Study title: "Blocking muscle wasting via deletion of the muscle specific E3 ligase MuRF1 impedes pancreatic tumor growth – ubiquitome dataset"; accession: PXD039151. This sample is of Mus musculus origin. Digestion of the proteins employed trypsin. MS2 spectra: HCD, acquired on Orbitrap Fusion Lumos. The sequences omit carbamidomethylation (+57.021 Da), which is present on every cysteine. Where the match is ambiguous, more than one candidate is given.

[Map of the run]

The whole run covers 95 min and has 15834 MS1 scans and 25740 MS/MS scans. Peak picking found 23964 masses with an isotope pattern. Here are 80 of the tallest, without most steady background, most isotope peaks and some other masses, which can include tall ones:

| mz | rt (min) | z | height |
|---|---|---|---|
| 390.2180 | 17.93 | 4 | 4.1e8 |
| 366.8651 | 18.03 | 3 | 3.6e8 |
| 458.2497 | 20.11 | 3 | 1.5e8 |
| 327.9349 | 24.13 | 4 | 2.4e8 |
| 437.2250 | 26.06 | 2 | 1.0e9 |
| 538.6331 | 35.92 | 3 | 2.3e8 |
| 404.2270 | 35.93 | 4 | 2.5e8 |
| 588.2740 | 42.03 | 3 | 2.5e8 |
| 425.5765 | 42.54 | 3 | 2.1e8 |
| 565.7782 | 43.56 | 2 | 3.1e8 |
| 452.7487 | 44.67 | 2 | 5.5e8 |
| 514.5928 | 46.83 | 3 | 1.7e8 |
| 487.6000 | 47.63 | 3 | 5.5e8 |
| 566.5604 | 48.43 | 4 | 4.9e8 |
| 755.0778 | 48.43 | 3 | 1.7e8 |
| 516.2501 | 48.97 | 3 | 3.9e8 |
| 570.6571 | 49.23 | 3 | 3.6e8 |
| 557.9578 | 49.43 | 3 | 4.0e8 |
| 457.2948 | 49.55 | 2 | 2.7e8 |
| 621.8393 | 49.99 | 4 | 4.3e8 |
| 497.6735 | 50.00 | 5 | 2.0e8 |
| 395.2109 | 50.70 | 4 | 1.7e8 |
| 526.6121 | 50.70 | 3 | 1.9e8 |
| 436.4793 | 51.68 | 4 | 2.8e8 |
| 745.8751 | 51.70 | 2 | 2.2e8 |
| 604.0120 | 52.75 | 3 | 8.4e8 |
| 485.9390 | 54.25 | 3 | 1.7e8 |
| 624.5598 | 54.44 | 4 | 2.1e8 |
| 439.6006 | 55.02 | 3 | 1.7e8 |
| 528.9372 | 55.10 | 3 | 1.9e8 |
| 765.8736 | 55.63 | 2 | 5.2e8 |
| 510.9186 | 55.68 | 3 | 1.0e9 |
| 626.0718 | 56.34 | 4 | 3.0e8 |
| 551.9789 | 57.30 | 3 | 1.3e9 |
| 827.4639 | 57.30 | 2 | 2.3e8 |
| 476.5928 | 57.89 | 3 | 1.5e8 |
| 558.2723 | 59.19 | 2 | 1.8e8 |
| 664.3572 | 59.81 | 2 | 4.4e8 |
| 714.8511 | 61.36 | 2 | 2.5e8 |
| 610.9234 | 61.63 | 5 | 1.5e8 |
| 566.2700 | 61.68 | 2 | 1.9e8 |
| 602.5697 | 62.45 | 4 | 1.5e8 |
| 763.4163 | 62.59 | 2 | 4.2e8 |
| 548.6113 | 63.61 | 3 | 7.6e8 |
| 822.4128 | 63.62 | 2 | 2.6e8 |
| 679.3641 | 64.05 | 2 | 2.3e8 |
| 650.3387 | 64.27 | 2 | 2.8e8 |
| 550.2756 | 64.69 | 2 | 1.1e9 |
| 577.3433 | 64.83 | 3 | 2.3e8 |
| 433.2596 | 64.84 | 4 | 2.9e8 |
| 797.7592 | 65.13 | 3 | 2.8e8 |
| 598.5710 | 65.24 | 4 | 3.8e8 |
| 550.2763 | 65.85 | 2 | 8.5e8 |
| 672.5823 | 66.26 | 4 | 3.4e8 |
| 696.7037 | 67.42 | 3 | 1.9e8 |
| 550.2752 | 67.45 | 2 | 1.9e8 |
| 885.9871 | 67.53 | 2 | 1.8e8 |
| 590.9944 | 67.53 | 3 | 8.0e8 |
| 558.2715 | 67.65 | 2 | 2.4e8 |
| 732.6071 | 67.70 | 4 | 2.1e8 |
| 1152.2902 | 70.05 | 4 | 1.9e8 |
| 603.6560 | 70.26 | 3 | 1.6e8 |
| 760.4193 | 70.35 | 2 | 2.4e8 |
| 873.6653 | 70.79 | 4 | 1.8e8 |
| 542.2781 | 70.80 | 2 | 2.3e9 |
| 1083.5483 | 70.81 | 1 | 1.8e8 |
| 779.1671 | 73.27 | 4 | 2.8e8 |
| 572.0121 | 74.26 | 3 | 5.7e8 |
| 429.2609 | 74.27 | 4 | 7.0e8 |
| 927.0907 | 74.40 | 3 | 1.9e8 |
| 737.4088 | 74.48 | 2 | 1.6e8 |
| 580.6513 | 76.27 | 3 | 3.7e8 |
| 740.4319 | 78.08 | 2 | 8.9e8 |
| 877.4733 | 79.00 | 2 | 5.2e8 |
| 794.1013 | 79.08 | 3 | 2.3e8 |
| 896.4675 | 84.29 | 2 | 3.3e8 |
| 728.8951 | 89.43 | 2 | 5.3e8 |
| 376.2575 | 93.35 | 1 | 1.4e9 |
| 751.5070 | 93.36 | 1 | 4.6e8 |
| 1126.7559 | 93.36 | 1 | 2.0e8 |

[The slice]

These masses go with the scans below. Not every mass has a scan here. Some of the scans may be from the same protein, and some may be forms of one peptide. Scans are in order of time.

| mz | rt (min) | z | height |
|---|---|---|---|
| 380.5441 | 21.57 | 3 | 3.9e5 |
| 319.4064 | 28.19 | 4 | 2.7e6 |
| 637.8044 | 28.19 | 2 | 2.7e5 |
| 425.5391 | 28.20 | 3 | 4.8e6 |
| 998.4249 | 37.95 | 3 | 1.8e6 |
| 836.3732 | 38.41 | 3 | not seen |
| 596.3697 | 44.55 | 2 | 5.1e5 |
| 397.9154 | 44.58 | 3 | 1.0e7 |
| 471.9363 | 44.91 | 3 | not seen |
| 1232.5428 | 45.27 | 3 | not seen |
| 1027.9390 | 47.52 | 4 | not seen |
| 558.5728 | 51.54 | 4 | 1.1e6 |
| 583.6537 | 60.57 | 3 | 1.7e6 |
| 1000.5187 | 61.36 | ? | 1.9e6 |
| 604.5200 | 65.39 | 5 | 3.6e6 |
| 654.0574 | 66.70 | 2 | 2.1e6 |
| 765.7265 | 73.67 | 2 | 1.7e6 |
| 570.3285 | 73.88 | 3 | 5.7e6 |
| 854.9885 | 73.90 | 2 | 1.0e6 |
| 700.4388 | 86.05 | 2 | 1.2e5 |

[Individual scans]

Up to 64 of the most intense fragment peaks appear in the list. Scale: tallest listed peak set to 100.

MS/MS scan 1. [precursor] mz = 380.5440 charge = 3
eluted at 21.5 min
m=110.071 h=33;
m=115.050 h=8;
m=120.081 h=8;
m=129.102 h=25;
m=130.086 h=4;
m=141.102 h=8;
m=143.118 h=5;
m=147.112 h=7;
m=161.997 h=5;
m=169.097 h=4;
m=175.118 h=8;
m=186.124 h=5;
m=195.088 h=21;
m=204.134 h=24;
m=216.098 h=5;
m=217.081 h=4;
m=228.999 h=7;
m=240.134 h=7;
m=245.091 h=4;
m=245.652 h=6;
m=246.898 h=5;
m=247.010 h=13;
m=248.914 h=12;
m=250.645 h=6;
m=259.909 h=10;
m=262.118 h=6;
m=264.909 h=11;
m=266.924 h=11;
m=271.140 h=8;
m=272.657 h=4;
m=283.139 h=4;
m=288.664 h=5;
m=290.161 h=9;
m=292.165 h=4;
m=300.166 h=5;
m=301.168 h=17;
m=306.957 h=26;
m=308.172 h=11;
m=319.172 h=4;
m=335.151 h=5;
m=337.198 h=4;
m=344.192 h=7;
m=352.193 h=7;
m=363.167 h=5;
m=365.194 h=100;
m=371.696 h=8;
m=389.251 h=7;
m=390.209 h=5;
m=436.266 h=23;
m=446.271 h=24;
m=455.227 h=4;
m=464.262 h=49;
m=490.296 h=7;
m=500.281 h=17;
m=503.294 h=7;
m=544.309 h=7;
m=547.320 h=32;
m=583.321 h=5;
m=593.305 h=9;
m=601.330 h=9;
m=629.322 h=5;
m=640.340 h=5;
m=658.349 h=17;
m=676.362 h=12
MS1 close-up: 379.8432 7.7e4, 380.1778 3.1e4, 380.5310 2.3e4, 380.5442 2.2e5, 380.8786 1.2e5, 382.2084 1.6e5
Ion assignments:
mz,ion
110.071,H immonium
129.102,y_1-H2O
130.086,y_1-NH3
147.112,y_1
186.124,y_2-H2O
195.088,b_2
204.134,y_2
290.161,b_3-H2O
300.166,int. K(gg)G
308.172,b_3
337.198,a_4
344.192,int. TK(gg)
365.194,b_4
436.266,a_5
446.271,y_3
464.262,b_5
547.320,y_4
593.305,b_6
658.349,y_5-H2O
676.362,y_5
Interpretation: HGLGVETK(gg)GK
Certainty: very high, 99%
Source protein: Junctophilin-1 (Jph1, Q9ET80)

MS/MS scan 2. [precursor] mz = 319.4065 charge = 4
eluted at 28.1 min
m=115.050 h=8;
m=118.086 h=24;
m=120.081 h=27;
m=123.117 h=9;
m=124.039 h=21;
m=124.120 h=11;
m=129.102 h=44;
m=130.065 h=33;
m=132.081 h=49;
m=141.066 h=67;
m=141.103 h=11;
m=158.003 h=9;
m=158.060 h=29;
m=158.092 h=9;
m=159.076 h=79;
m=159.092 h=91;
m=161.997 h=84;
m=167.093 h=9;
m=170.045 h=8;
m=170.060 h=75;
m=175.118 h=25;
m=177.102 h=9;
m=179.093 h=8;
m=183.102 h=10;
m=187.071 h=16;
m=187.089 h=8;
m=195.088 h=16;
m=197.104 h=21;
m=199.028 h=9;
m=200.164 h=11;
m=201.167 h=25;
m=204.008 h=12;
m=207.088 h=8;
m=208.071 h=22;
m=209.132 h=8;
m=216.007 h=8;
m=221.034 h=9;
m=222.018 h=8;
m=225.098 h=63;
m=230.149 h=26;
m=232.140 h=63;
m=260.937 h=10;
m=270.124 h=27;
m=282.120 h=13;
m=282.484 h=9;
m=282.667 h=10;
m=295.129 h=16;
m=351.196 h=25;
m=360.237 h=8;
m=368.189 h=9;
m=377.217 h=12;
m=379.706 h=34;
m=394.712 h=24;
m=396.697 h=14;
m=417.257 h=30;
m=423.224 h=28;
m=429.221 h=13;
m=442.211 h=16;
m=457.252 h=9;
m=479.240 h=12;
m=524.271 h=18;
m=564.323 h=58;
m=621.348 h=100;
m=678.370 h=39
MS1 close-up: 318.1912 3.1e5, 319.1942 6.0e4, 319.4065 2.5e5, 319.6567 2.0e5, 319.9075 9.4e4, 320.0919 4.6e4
Ion assignments:
mz,ion
120.081,F immonium
158.092,y_1-NH3
159.076,a_2
159.092,W immonium
175.118,y_1
187.071,b_2
232.140,y_2
282.120,int. SHG
457.252,y_3-NH3
621.348,y_4
678.370,y_5
Interpretation: GEWSHGFK(gg)GR
Certainty: very high, 98%
Source protein: Junctophilin-1 (Jph1, Q9ET80)

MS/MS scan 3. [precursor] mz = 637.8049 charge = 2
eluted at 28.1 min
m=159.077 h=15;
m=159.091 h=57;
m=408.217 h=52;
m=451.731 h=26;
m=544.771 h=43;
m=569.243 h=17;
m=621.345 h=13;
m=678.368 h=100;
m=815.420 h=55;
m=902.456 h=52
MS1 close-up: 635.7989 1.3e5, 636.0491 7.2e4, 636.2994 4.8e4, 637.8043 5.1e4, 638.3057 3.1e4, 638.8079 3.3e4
Ion assignments:
mz,ion
159.077,a_2
159.091,W immonium
408.217,y_6++
451.731,y_7++
544.771,y_8++
621.345,y_4
678.368,y_5
815.420,y_6
902.456,y_7
Interpretation: GEWSHGFK(gg)GR
Certainty: very high, 99%
Source protein: Junctophilin-1 (Jph1, Q9ET80)

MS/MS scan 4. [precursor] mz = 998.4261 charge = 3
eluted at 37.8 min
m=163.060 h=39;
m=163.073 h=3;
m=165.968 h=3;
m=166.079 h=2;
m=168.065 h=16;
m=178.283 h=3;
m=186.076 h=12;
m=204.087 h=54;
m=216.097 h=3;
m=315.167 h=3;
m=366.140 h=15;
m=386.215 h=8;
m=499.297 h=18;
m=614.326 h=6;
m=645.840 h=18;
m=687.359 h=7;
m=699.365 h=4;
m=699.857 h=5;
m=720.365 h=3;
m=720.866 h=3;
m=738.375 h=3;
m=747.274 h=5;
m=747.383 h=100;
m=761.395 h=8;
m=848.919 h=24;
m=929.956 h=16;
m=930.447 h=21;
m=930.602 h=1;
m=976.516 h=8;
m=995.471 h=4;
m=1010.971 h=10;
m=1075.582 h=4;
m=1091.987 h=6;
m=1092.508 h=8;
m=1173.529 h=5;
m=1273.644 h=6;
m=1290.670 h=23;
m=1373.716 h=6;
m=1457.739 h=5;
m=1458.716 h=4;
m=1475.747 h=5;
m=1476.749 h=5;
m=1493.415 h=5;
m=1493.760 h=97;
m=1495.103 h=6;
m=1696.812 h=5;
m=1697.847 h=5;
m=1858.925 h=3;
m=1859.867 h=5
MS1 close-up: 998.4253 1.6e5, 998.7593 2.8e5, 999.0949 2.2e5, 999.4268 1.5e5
Ion assignments:
mz,ion
168.065,HexNAc-2H2O
186.076,HexNAc-H2O
204.087,HexNAc
216.097,b_2
315.167,b_3
366.140,HexHexNAc
386.215,y_3
499.297,y_4
614.326,y_5
645.840,Y0++
747.383,Y1++
761.395,y_6
848.919,Y2++
929.956,Y3++
976.516,y_8
1010.971,Y4++
1075.582,y_9
1091.987,Y5++
1290.670,Y0
1493.760,Y1
1696.812,Y2
1858.925,Y3
Interpretation: TN(HexNAc2Hex8)VSKFDLPNR
Certainty: high, 90%
Source protein: Sarcalumenin (Srl, Q7TQ48)

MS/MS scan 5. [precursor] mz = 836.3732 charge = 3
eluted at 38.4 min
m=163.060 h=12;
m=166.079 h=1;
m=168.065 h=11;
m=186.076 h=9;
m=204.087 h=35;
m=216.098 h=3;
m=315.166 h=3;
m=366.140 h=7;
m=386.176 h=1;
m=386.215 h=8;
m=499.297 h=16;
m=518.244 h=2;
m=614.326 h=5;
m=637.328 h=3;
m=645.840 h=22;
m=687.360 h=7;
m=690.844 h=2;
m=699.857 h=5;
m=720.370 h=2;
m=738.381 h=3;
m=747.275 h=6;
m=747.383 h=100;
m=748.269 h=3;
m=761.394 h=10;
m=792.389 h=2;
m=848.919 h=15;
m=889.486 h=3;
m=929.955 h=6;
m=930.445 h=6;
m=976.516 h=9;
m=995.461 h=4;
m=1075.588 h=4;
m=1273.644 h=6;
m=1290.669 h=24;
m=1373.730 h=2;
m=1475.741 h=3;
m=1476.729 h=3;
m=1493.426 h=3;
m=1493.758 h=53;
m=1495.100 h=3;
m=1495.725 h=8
Ion assignments:
mz,ion
168.065,HexNAc-2H2O
186.076,HexNAc-H2O
204.087,HexNAc
216.098,b_2
315.166,b_3
366.140,HexHexNAc
386.215,y_3
499.297,y_4
614.326,y_5
645.840,Y0++
747.383,Y1++
761.394,y_6
792.389,b_7
848.919,Y2++
889.486,y_7
929.955,Y3++
976.516,y_8
1075.588,y_9
1290.669,Y0
1493.758,Y1
Interpretation: TN(HexNAc2Hex5)VSKFDLPNR
Certainty: high, 90%
Source protein: Sarcalumenin (Srl, Q7TQ48)

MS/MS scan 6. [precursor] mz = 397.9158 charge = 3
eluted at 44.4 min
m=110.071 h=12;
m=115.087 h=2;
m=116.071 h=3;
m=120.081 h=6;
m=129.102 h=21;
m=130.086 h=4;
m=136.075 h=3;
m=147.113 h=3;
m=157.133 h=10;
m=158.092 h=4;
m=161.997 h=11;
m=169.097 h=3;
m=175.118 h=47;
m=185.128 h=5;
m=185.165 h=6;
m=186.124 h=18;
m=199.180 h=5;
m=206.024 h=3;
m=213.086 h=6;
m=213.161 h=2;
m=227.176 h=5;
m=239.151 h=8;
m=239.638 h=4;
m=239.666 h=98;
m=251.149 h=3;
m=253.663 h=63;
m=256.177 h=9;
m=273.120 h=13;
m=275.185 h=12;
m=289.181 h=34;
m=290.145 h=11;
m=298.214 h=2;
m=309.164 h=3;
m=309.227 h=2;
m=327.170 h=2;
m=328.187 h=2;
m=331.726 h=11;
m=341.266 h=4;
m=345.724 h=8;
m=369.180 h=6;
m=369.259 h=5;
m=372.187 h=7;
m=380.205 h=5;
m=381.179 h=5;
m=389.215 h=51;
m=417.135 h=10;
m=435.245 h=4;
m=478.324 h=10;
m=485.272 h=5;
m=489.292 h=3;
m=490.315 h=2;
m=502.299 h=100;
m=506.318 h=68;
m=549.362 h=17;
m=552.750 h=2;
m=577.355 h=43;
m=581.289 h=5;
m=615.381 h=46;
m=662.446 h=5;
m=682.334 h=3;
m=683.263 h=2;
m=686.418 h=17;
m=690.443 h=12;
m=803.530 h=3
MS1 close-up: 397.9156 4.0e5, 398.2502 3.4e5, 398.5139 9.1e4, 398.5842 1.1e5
Ion assignments:
mz,ion
110.071,H immonium
157.133,int. AL-CO
158.092,y_1-NH3
175.118,y_1
185.128,int. AL
185.165,int. LV-CO
199.180,int. LL-CO
213.161,int. LV
227.176,int. LL
239.151,b_2-NH3
251.149,int. IH
253.663,b_4++
256.177,b_2
273.120,y_2-NH3
289.181,b_5++
290.145,y_2
298.214,int. ALL
328.187,int. LVD
341.266,a_3
345.724,b_6++
369.259,b_3
372.187,y_3-NH3
389.215,y_3
478.324,a_4
485.272,y_4-NH3
489.292,b_4-NH3
502.299,y_4
506.318,b_4
549.362,a_5
577.355,b_5
615.381,y_5
662.446,a_6
686.418,y_6
690.443,b_6
803.530,b_7
Interpretation: VRIHALLVDR
Certainty: very high, 99%
Source protein: Sarcalumenin (Srl, Q7TQ48)

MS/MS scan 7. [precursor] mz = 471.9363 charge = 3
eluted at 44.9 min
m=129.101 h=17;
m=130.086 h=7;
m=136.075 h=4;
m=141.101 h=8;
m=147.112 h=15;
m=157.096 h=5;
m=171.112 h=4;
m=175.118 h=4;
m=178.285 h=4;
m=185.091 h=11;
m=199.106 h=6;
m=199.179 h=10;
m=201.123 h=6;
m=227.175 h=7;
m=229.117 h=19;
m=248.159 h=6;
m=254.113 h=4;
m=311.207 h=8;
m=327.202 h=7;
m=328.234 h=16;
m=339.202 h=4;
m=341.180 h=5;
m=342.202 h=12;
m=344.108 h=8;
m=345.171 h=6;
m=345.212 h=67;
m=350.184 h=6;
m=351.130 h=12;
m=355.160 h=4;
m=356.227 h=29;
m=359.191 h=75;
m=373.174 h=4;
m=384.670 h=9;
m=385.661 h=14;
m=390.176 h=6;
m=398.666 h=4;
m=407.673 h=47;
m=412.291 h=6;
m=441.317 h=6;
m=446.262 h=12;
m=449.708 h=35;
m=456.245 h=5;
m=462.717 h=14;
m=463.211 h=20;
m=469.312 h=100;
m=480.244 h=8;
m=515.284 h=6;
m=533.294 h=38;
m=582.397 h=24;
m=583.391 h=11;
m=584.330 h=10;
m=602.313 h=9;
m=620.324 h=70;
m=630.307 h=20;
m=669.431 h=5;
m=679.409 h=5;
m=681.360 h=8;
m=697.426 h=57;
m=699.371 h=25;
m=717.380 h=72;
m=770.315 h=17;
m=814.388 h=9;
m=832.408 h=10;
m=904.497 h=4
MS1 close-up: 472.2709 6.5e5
Ion assignments:
mz,ion
129.101,y_1-H2O
130.086,y_1-NH3
147.112,y_1
157.096,int. PS-CO
171.112,int. TP-CO
185.091,int. PS
199.106,int. TP
199.179,int. LL-CO
201.123,int. LD-CO
227.175,int. LL
229.117,int. LD
248.159,y_2
327.202,y_3-H2O
328.234,a_2
339.202,b_2-NH3
342.202,int. LLD
345.212,y_3
350.184,y_7-H2O++
356.227,b_2
359.191,y_7++
373.174,int. PSST
441.317,a_3
446.262,y_4
469.312,b_3
515.284,y_5-H2O
533.294,y_5
582.397,b_4
602.313,y_6-H2O
620.324,y_6
669.431,a_5
679.409,b_5-H2O
697.426,b_5
699.371,y_7-H2O
717.380,y_7
814.388,y_8-H2O
832.408,y_8
Interpretation: K(gg)LLLDPSSTPTK
Certainty: very high, 99%
Source protein: Ragulator complex protein LAMTOR1 (Lamtor1, Q9CQ22)

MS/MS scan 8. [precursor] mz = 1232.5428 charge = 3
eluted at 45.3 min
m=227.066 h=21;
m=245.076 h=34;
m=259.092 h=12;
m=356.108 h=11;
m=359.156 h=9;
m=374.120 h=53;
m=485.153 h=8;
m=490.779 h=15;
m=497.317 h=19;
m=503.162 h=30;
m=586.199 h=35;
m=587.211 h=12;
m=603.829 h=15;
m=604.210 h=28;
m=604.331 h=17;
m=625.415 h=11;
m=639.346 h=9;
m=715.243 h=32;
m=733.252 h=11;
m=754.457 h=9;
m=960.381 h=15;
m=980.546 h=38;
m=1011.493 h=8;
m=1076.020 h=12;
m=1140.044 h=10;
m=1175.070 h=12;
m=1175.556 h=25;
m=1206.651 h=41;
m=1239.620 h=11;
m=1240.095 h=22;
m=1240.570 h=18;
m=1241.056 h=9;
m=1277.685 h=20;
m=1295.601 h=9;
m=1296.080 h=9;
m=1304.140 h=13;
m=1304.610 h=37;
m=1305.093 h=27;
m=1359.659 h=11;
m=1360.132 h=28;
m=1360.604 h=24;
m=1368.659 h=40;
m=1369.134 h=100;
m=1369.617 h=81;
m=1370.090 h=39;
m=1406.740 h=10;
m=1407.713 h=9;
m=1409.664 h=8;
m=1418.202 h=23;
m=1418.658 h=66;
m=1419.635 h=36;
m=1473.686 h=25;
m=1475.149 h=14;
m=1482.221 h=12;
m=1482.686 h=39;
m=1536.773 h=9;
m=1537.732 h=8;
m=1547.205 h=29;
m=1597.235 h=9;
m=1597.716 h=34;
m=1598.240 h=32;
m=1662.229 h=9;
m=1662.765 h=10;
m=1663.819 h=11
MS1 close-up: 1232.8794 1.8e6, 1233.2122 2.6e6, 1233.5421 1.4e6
Ion assignments:
mz,ion
227.066,b_2-H2O
245.076,b_2
356.108,b_3-H2O
359.156,int. TEQ
374.120,b_3
485.153,b_4-H2O
490.779,y_8++
497.317,y_4
503.162,b_4
586.199,b_5-H2O
603.829,y_10++
604.210,b_5
604.331,y_10++ M+1
625.415,y_5
639.346,y_11++
715.243,b_6-H2O
733.252,b_6
754.457,y_6
960.381,b_8
980.546,y_8
1175.070,y_20++
1206.651,y_10
1277.685,y_11
1295.601,y_22-NH3++
1406.740,y_12
1473.686,y_25-NH3++
1597.235,y_27++
1663.819,y_14
Interpretation: (ac)-SDEETEQVEEEAQEEEVQEEAPEPEEKPRPK
Certainty: very high, 99%
Source protein: a variant or close relative of Troponin T, fast skeletal muscle (Tnnt3, Q9QZ47)

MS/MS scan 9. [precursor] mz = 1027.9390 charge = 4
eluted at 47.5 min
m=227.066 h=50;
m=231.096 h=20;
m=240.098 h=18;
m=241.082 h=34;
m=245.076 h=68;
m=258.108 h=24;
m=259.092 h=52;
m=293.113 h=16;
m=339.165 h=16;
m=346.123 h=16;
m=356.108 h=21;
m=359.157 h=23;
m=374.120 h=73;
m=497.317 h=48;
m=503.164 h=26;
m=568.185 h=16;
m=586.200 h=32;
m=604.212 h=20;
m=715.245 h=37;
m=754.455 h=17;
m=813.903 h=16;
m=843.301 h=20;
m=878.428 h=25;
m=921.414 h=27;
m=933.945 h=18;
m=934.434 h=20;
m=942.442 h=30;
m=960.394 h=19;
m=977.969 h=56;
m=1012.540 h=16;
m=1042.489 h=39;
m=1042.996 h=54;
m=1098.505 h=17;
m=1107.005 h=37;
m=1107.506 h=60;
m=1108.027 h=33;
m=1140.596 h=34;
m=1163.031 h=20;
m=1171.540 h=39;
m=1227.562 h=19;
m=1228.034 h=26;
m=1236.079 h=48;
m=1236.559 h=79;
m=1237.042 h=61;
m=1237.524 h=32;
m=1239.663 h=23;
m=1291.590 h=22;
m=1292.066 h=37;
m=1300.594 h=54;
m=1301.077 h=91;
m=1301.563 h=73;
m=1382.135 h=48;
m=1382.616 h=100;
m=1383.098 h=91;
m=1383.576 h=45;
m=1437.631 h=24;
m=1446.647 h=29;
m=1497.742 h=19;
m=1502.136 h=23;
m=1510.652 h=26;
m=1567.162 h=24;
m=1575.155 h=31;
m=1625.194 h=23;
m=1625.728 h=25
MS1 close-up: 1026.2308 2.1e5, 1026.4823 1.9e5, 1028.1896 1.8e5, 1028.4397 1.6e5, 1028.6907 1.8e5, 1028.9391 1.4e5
Ion assignments:
mz,ion
227.066,b_2-H2O
231.096,int. ET
240.098,int. EQ-H2O
241.082,int. EE-H2O
245.076,b_2
258.108,int. EQ
259.092,int. EE
293.113,int. YE
346.123,a_3
356.108,b_3-H2O
359.157,int. TEQ
374.120,b_3
497.317,y_4
503.164,b_4
586.200,b_5-H2O
604.212,b_5
715.245,b_6-H2O
754.455,y_6
813.903,y_13++
843.301,b_7-H2O
878.428,y_14++
933.945,y_15-NH3++
942.442,y_15++
960.394,b_8
977.969,y_16++
1012.540,y_8
1042.489,y_17++
1042.996,y_17++ M+1
1098.505,y_18-NH3++
1107.005,y_18++
1107.506,y_18++ M+1
1140.596,y_9
1163.031,y_19-NH3++
1171.540,y_19++
1227.562,y_20-NH3++
1236.079,y_20++
1239.663,y_10
1291.590,y_21-H2O++
1292.066,y_21-NH3++
1300.594,y_21++
1382.135,y_22++
1437.631,y_23-NH3++
1497.742,y_12
1502.136,y_24-NH3++
1510.652,y_24++
1575.155,y_25++
Interpretation: (ac)-SDEETEQVEEQYEEEEEAQEEEEVQEEEKPRPK
Certainty: very high, 99%
Source protein: a variant or close relative of Troponin T, fast skeletal muscle (Tnnt3, Q9QZ47)

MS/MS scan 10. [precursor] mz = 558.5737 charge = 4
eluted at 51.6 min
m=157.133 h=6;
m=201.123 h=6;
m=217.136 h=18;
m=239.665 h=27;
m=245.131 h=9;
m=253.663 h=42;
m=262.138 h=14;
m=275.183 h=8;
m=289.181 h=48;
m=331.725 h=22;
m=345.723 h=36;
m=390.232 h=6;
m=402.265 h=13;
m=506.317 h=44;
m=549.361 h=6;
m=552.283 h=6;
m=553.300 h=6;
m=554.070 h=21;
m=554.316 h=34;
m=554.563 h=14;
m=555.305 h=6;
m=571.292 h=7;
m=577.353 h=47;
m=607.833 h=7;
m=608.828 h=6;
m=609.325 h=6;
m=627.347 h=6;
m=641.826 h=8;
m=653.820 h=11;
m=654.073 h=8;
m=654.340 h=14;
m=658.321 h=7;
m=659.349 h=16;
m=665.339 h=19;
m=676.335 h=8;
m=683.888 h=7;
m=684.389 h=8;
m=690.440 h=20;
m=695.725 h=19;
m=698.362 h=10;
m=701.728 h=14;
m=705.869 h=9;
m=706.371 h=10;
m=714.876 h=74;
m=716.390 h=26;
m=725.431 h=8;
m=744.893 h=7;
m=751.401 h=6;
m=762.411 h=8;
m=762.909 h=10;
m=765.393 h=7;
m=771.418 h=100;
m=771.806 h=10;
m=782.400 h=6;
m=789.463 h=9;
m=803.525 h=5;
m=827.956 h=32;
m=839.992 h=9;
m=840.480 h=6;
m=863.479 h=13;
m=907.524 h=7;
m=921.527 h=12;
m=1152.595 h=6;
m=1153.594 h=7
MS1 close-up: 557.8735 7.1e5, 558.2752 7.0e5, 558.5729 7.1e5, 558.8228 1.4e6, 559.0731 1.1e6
Relative to scan 6, this peptide measures about 1039.54 Da heavier. Shared peaks include scan 6's b_4, b_4++, b_5, b_5++, b_6, b_6++ and b_7.
Ion assignments:
mz,ion
253.663,b_4++
262.138,y_2
289.181,b_5++
345.723,b_6++
390.232,y_3
402.265,b_7++
506.317,b_4
549.361,a_5
553.300,y_4
554.070,parent-H2O++++
554.316,parent-NH3++++
554.563,parent-NH3++++ M+1
577.353,b_5
607.833,y_9++
654.340,y_5
665.339,y_10++
690.440,b_6
695.725,b_17+++
705.869,y_11-H2O++
706.371,y_11-NH3++
714.876,y_11++
725.431,b_12++
762.411,y_12-H2O++
762.909,y_12-NH3++
771.418,y_12++
782.400,y_6
789.463,b_13++
803.525,b_7
827.956,y_13++
839.992,b_14++
863.479,y_14++
921.527,b_15++
Interpretation: VRIHALLVDRYLQTYKDK
Certainty: very high, 99%
Source protein: Sarcalumenin (Srl, Q7TQ48)

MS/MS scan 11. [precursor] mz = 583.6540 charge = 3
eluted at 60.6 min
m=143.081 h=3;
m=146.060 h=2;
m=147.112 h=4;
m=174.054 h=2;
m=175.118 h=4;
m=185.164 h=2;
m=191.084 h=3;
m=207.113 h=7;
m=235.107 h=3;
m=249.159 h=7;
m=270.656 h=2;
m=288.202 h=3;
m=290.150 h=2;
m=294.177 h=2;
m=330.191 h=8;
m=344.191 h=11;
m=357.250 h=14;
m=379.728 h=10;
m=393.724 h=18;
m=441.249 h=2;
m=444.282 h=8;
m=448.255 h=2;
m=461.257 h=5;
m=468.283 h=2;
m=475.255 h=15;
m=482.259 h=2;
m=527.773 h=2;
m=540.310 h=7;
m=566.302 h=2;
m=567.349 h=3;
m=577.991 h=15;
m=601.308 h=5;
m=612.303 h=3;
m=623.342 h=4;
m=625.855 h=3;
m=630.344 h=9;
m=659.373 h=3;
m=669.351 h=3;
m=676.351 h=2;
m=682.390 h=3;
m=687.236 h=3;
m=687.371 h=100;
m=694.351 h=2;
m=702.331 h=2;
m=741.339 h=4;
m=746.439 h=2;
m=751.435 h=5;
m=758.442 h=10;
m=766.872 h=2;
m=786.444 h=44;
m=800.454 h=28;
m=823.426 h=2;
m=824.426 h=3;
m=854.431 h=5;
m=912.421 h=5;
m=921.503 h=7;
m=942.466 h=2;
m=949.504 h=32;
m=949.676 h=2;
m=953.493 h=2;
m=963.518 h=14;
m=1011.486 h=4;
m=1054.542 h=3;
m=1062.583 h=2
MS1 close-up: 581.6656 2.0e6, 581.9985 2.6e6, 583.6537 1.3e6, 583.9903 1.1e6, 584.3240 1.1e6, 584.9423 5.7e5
Ion assignments:
mz,ion
147.112,y_1
270.656,b_4++
344.191,b_5++
357.250,y_3
393.724,b_6++
444.282,y_4
475.255,b_7++
482.259,y_9++
540.310,b_4
630.344,y_6
669.351,b_5-H2O
687.371,b_5
758.442,a_6
786.444,b_6
800.454,y_8
949.504,b_7
963.518,y_9
1062.583,b_8
Interpretation: HRVFFVYIGGESPLK
Certainty: very high, 99%
Source protein: Protein disulfide-isomerase TMX3 (Tmx3, Q8BXZ1)
Probable co-eluting peptide: SM(ox)EWFTVIEHYHR (3+), giving y_1 175.118, y_4 612.303, y_5 741.339, y_6 854.431, y_7 953.493, y_8 1054.542

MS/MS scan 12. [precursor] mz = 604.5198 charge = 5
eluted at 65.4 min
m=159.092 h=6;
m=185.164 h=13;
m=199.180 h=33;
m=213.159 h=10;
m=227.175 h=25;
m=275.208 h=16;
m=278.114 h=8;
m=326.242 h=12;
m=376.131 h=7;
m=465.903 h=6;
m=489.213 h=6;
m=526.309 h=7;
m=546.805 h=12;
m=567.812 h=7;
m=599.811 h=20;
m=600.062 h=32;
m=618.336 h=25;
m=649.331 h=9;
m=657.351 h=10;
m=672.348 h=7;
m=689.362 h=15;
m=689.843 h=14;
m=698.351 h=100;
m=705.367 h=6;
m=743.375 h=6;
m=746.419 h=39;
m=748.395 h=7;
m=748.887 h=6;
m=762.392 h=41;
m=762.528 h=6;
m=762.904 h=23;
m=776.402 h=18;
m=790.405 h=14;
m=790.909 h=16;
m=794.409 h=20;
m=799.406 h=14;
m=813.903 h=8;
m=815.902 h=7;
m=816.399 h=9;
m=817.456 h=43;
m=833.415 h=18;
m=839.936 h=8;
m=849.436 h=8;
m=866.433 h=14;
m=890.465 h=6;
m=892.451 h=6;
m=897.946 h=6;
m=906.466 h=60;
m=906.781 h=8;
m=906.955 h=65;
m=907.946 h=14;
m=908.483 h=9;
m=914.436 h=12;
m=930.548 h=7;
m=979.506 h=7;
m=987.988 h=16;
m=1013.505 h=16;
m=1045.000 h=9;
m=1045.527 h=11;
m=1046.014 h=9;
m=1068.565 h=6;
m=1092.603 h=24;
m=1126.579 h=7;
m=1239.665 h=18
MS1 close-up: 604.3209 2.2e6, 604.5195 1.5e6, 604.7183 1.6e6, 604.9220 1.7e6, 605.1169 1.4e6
Ion assignments:
mz,ion
199.180,a_2
227.175,b_2
275.208,y_2
326.242,b_3
376.131,int. CTN
465.903,y_11+++
489.213,int. CTNI
526.309,y_4
546.805,b_10++
567.812,y_9++
618.336,y_10++
657.351,y_5
689.843,y_11-NH3++
698.351,y_11++
762.904,b_14++
776.402,y_13++
794.409,y_6
892.451,b_16++
1092.603,b_10
1239.665,b_11
Interpretation: ILVLVSHSQDFLN(deam)GVCTNIIHMHNKK
Certainty: moderate, 65%
Source protein: ATP-binding cassette sub-family F member 2 (Abcf2, Q99LE6), if the peptide is right

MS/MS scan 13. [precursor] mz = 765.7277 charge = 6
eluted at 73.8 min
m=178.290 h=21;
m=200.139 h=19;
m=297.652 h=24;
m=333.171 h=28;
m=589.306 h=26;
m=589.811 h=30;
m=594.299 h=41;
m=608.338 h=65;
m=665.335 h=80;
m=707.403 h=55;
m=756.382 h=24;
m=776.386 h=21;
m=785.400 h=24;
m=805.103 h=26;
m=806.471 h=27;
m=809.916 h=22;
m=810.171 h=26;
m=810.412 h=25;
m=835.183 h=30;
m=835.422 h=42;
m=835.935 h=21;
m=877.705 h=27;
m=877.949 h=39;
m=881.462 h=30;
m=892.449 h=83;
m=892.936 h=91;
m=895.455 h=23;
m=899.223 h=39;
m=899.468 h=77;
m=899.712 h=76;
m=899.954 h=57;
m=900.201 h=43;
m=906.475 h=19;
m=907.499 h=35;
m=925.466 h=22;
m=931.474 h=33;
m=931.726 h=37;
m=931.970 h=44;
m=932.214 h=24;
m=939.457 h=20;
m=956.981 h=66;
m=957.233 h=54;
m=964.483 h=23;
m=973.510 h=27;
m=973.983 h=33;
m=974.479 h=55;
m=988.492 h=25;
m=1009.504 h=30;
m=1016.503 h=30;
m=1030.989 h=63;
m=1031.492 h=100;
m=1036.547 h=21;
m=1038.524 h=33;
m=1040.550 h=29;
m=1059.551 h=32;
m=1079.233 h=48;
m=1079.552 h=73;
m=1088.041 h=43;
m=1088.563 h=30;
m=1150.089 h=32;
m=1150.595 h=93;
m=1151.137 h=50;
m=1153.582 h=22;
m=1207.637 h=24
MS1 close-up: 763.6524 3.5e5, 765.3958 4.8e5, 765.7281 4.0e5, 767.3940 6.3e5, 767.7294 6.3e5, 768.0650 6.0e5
Ion assignments: nothing assigned
Interpretation: unknown

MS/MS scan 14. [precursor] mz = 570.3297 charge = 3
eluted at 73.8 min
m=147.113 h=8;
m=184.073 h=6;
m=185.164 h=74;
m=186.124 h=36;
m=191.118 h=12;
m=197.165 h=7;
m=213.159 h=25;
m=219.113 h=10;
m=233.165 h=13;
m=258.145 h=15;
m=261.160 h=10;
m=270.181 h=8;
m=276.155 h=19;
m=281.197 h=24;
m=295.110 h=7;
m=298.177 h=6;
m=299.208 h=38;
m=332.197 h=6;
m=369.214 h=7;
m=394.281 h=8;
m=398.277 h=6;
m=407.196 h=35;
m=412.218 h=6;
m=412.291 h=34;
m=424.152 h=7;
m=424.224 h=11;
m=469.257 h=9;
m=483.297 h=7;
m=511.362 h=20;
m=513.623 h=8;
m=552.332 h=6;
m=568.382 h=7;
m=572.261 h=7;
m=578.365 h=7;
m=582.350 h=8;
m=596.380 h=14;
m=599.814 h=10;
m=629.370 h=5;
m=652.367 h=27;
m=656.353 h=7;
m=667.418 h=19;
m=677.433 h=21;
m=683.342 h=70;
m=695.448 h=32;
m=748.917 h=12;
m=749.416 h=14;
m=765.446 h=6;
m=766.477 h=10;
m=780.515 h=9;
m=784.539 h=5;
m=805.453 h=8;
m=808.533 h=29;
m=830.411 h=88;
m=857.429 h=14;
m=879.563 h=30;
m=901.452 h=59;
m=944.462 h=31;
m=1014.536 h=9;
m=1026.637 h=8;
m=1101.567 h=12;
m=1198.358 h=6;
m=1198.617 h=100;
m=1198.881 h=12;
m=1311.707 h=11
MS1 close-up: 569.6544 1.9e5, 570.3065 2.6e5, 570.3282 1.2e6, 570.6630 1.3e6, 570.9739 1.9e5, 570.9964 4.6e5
Ion assignments:
mz,ion
147.113,y_1
185.164,a_2
186.124,int. GK
191.118,int. AF-CO
213.159,b_2
219.113,int. AF
233.165,int. FL-CO
258.145,y_2-H2O
261.160,int. FL
270.181,b_3
276.155,y_2
295.110,int. YM
298.177,int. LPS
299.208,int. LGK
332.197,int. LAF
369.214,int. PSLA
398.277,b_4
407.196,y_3
412.291,int. LGKL
424.152,int. YME
424.224,int. FLY
511.362,b_5
599.814,y_10++
629.370,int. PSLAFL
656.353,y_11++
677.433,b_7-H2O
683.342,y_5
695.448,b_7
748.917,y_13++
749.416,y_13++ M+1
805.453,y_14++
808.533,b_8
830.411,y_6
879.563,b_9
901.452,y_7
1014.536,y_8
1026.637,b_10
1101.567,y_9
1198.617,y_10
1311.707,y_11
Interpretation: VLGKLPSLAFLYMEK
Certainty: very high, 99%
Source protein: Prolargin (Prelp, Q9JK53)

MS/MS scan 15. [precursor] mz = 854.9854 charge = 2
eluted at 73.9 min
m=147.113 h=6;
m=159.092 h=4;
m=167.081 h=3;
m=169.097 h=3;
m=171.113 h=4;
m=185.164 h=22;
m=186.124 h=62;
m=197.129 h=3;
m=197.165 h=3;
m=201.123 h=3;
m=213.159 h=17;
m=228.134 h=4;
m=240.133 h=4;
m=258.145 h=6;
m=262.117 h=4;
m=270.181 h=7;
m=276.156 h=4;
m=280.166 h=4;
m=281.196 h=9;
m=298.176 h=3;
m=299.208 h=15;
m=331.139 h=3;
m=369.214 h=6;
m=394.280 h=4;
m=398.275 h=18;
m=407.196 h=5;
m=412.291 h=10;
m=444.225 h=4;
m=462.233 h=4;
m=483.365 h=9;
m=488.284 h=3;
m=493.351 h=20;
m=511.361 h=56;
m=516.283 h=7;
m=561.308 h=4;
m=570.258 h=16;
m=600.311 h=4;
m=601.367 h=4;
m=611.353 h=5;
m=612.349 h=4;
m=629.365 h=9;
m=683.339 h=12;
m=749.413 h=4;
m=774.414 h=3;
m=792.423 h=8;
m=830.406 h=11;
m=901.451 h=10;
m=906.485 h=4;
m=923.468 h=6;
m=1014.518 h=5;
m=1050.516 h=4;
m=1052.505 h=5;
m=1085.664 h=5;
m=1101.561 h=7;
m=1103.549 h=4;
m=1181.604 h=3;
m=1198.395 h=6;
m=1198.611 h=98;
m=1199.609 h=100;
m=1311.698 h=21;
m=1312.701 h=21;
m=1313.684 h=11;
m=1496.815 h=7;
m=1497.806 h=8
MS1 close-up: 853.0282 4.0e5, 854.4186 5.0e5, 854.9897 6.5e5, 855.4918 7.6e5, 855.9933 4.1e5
The same neutral mass as scan 14, at another charge and at about the same time. The peaks in common include that scan's y_3, y_5, y_6, y_7, y_8, y_9, y_10 and y_11.
Ion assignments:
mz,ion
147.113,y_1
171.113,int. LG
185.164,a_2
186.124,int. GK
201.123,int. SL
213.159,b_2
258.145,y_2-H2O
270.181,b_3
276.156,y_2
280.166,int. LPS-H2O
298.176,int. LPS
299.208,int. LGK
369.214,int. PSLA
398.275,b_4
407.196,y_3
412.291,int. LGKL
483.365,a_5
493.351,b_5-H2O
511.361,b_5
516.283,int. PSLAF
570.258,y_4
629.365,int. PSLAFL
683.339,y_5
830.406,y_6
901.451,y_7
1014.518,y_8
1101.561,y_9
1181.604,y_10-NH3
1198.611,y_10
1199.609,y_10 M+1
1311.698,y_11
1312.701,y_11 M+1
1496.815,y_13
1497.806,y_13 M+1
Interpretation: VLGKLPSLAFLYMEK
Certainty: very high, 99%
Source protein: Prolargin (Prelp, Q9JK53)

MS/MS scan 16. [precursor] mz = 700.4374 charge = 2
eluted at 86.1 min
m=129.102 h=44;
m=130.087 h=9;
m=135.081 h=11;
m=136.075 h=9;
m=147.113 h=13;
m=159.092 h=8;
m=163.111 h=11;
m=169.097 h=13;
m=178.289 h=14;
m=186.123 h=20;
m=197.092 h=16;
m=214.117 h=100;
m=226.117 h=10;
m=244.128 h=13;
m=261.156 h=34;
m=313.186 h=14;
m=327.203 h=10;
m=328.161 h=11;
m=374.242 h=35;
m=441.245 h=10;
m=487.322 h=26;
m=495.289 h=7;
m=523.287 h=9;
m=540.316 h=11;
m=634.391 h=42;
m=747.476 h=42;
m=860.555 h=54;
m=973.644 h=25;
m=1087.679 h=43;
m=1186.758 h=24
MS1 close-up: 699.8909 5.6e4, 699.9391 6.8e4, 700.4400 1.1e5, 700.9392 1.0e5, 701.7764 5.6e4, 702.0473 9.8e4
Ion assignments:
mz,ion
129.102,y_1-H2O
130.087,y_1-NH3
147.113,y_1
186.123,a_2
197.092,b_2-NH3
214.117,b_2
244.128,y_2-NH3
261.156,y_2
313.186,b_3
327.203,int. VNL
328.161,int. NVN
374.242,y_3
441.245,int. NVNL
487.322,y_4
523.287,b_5-NH3
540.316,b_5
634.391,y_5
747.476,y_6
860.555,y_7
973.644,y_8
1087.679,y_9
1186.758,y_10
Interpretation: VNVNLLIFLLNK
Certainty: very high, 99%
Source protein: Ras GTPase-activating-like protein IQGAP1 (Iqgap1, Q9JKF1)

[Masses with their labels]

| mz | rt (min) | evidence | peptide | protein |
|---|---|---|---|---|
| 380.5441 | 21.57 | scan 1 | HGLGVETK(gg)GK | Jph1 |
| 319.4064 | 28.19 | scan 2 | GEWSHGFK(gg)GR | Jph1 |
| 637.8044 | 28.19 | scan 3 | GEWSHGFK(gg)GR | Jph1 |
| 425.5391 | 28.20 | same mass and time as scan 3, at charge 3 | GEWSHGFK(gg)GR | Jph1 |
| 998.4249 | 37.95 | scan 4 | TN(HexNAc2Hex8)VSKFDLPNR | Srl |
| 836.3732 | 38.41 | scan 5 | TN(HexNAc2Hex5)VSKFDLPNR | Srl |
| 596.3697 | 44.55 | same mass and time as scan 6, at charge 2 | VRIHALLVDR | Srl |
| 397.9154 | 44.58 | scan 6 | VRIHALLVDR | Srl |
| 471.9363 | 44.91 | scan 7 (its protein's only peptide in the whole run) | K(gg)LLLDPSSTPTK | Lamtor1 (rests on one peptide) |
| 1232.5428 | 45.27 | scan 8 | (ac)-SDEETEQVEEEAQEEEVQEEAPEPEEKPRPK | a variant or close relative of Tnnt3 |
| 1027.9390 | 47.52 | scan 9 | (ac)-SDEETEQVEEQYEEEEEAQEEEEVQEEEKPRPK | a variant or close relative of Tnnt3 |
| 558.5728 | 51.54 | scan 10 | VRIHALLVDRYLQTYKDK | Srl |
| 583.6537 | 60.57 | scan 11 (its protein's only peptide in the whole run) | HRVFFVYIGGESPLK | Tmx3 (rests on one peptide) |
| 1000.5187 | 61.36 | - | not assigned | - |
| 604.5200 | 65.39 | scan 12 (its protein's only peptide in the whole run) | ILVLVSHSQDFLN(deam)GVCTNIIHMHNKK (uncertain) | Abcf2, if the peptide is right (rests on one peptide) |
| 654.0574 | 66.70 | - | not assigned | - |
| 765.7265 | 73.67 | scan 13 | not assigned | - |
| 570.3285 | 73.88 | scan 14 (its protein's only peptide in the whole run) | VLGKLPSLAFLYMEK | Prelp (rests on one peptide) |
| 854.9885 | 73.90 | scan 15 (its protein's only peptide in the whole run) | VLGKLPSLAFLYMEK | Prelp (rests on one peptide) |
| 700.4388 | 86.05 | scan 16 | VNVNLLIFLLNK | Iqgap1 |

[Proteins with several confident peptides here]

- Scans 1, 2 and 3: 2 peptides of Junctophilin-1 (Jph1, Q9ET80). These scans cover residues 70-79 and 84-93 of its 660 residues.
- Scans 4, 5, 6 and 10: 3 peptides of Sarcalumenin (Srl, Q7TQ48). These scans cover residues 339-356 and 387-397 of its 472 residues.
- Scans 8 and 9: 2 peptides of Troponin T, fast skeletal muscle (Tnnt3, Q9QZ47) or of its close relatives.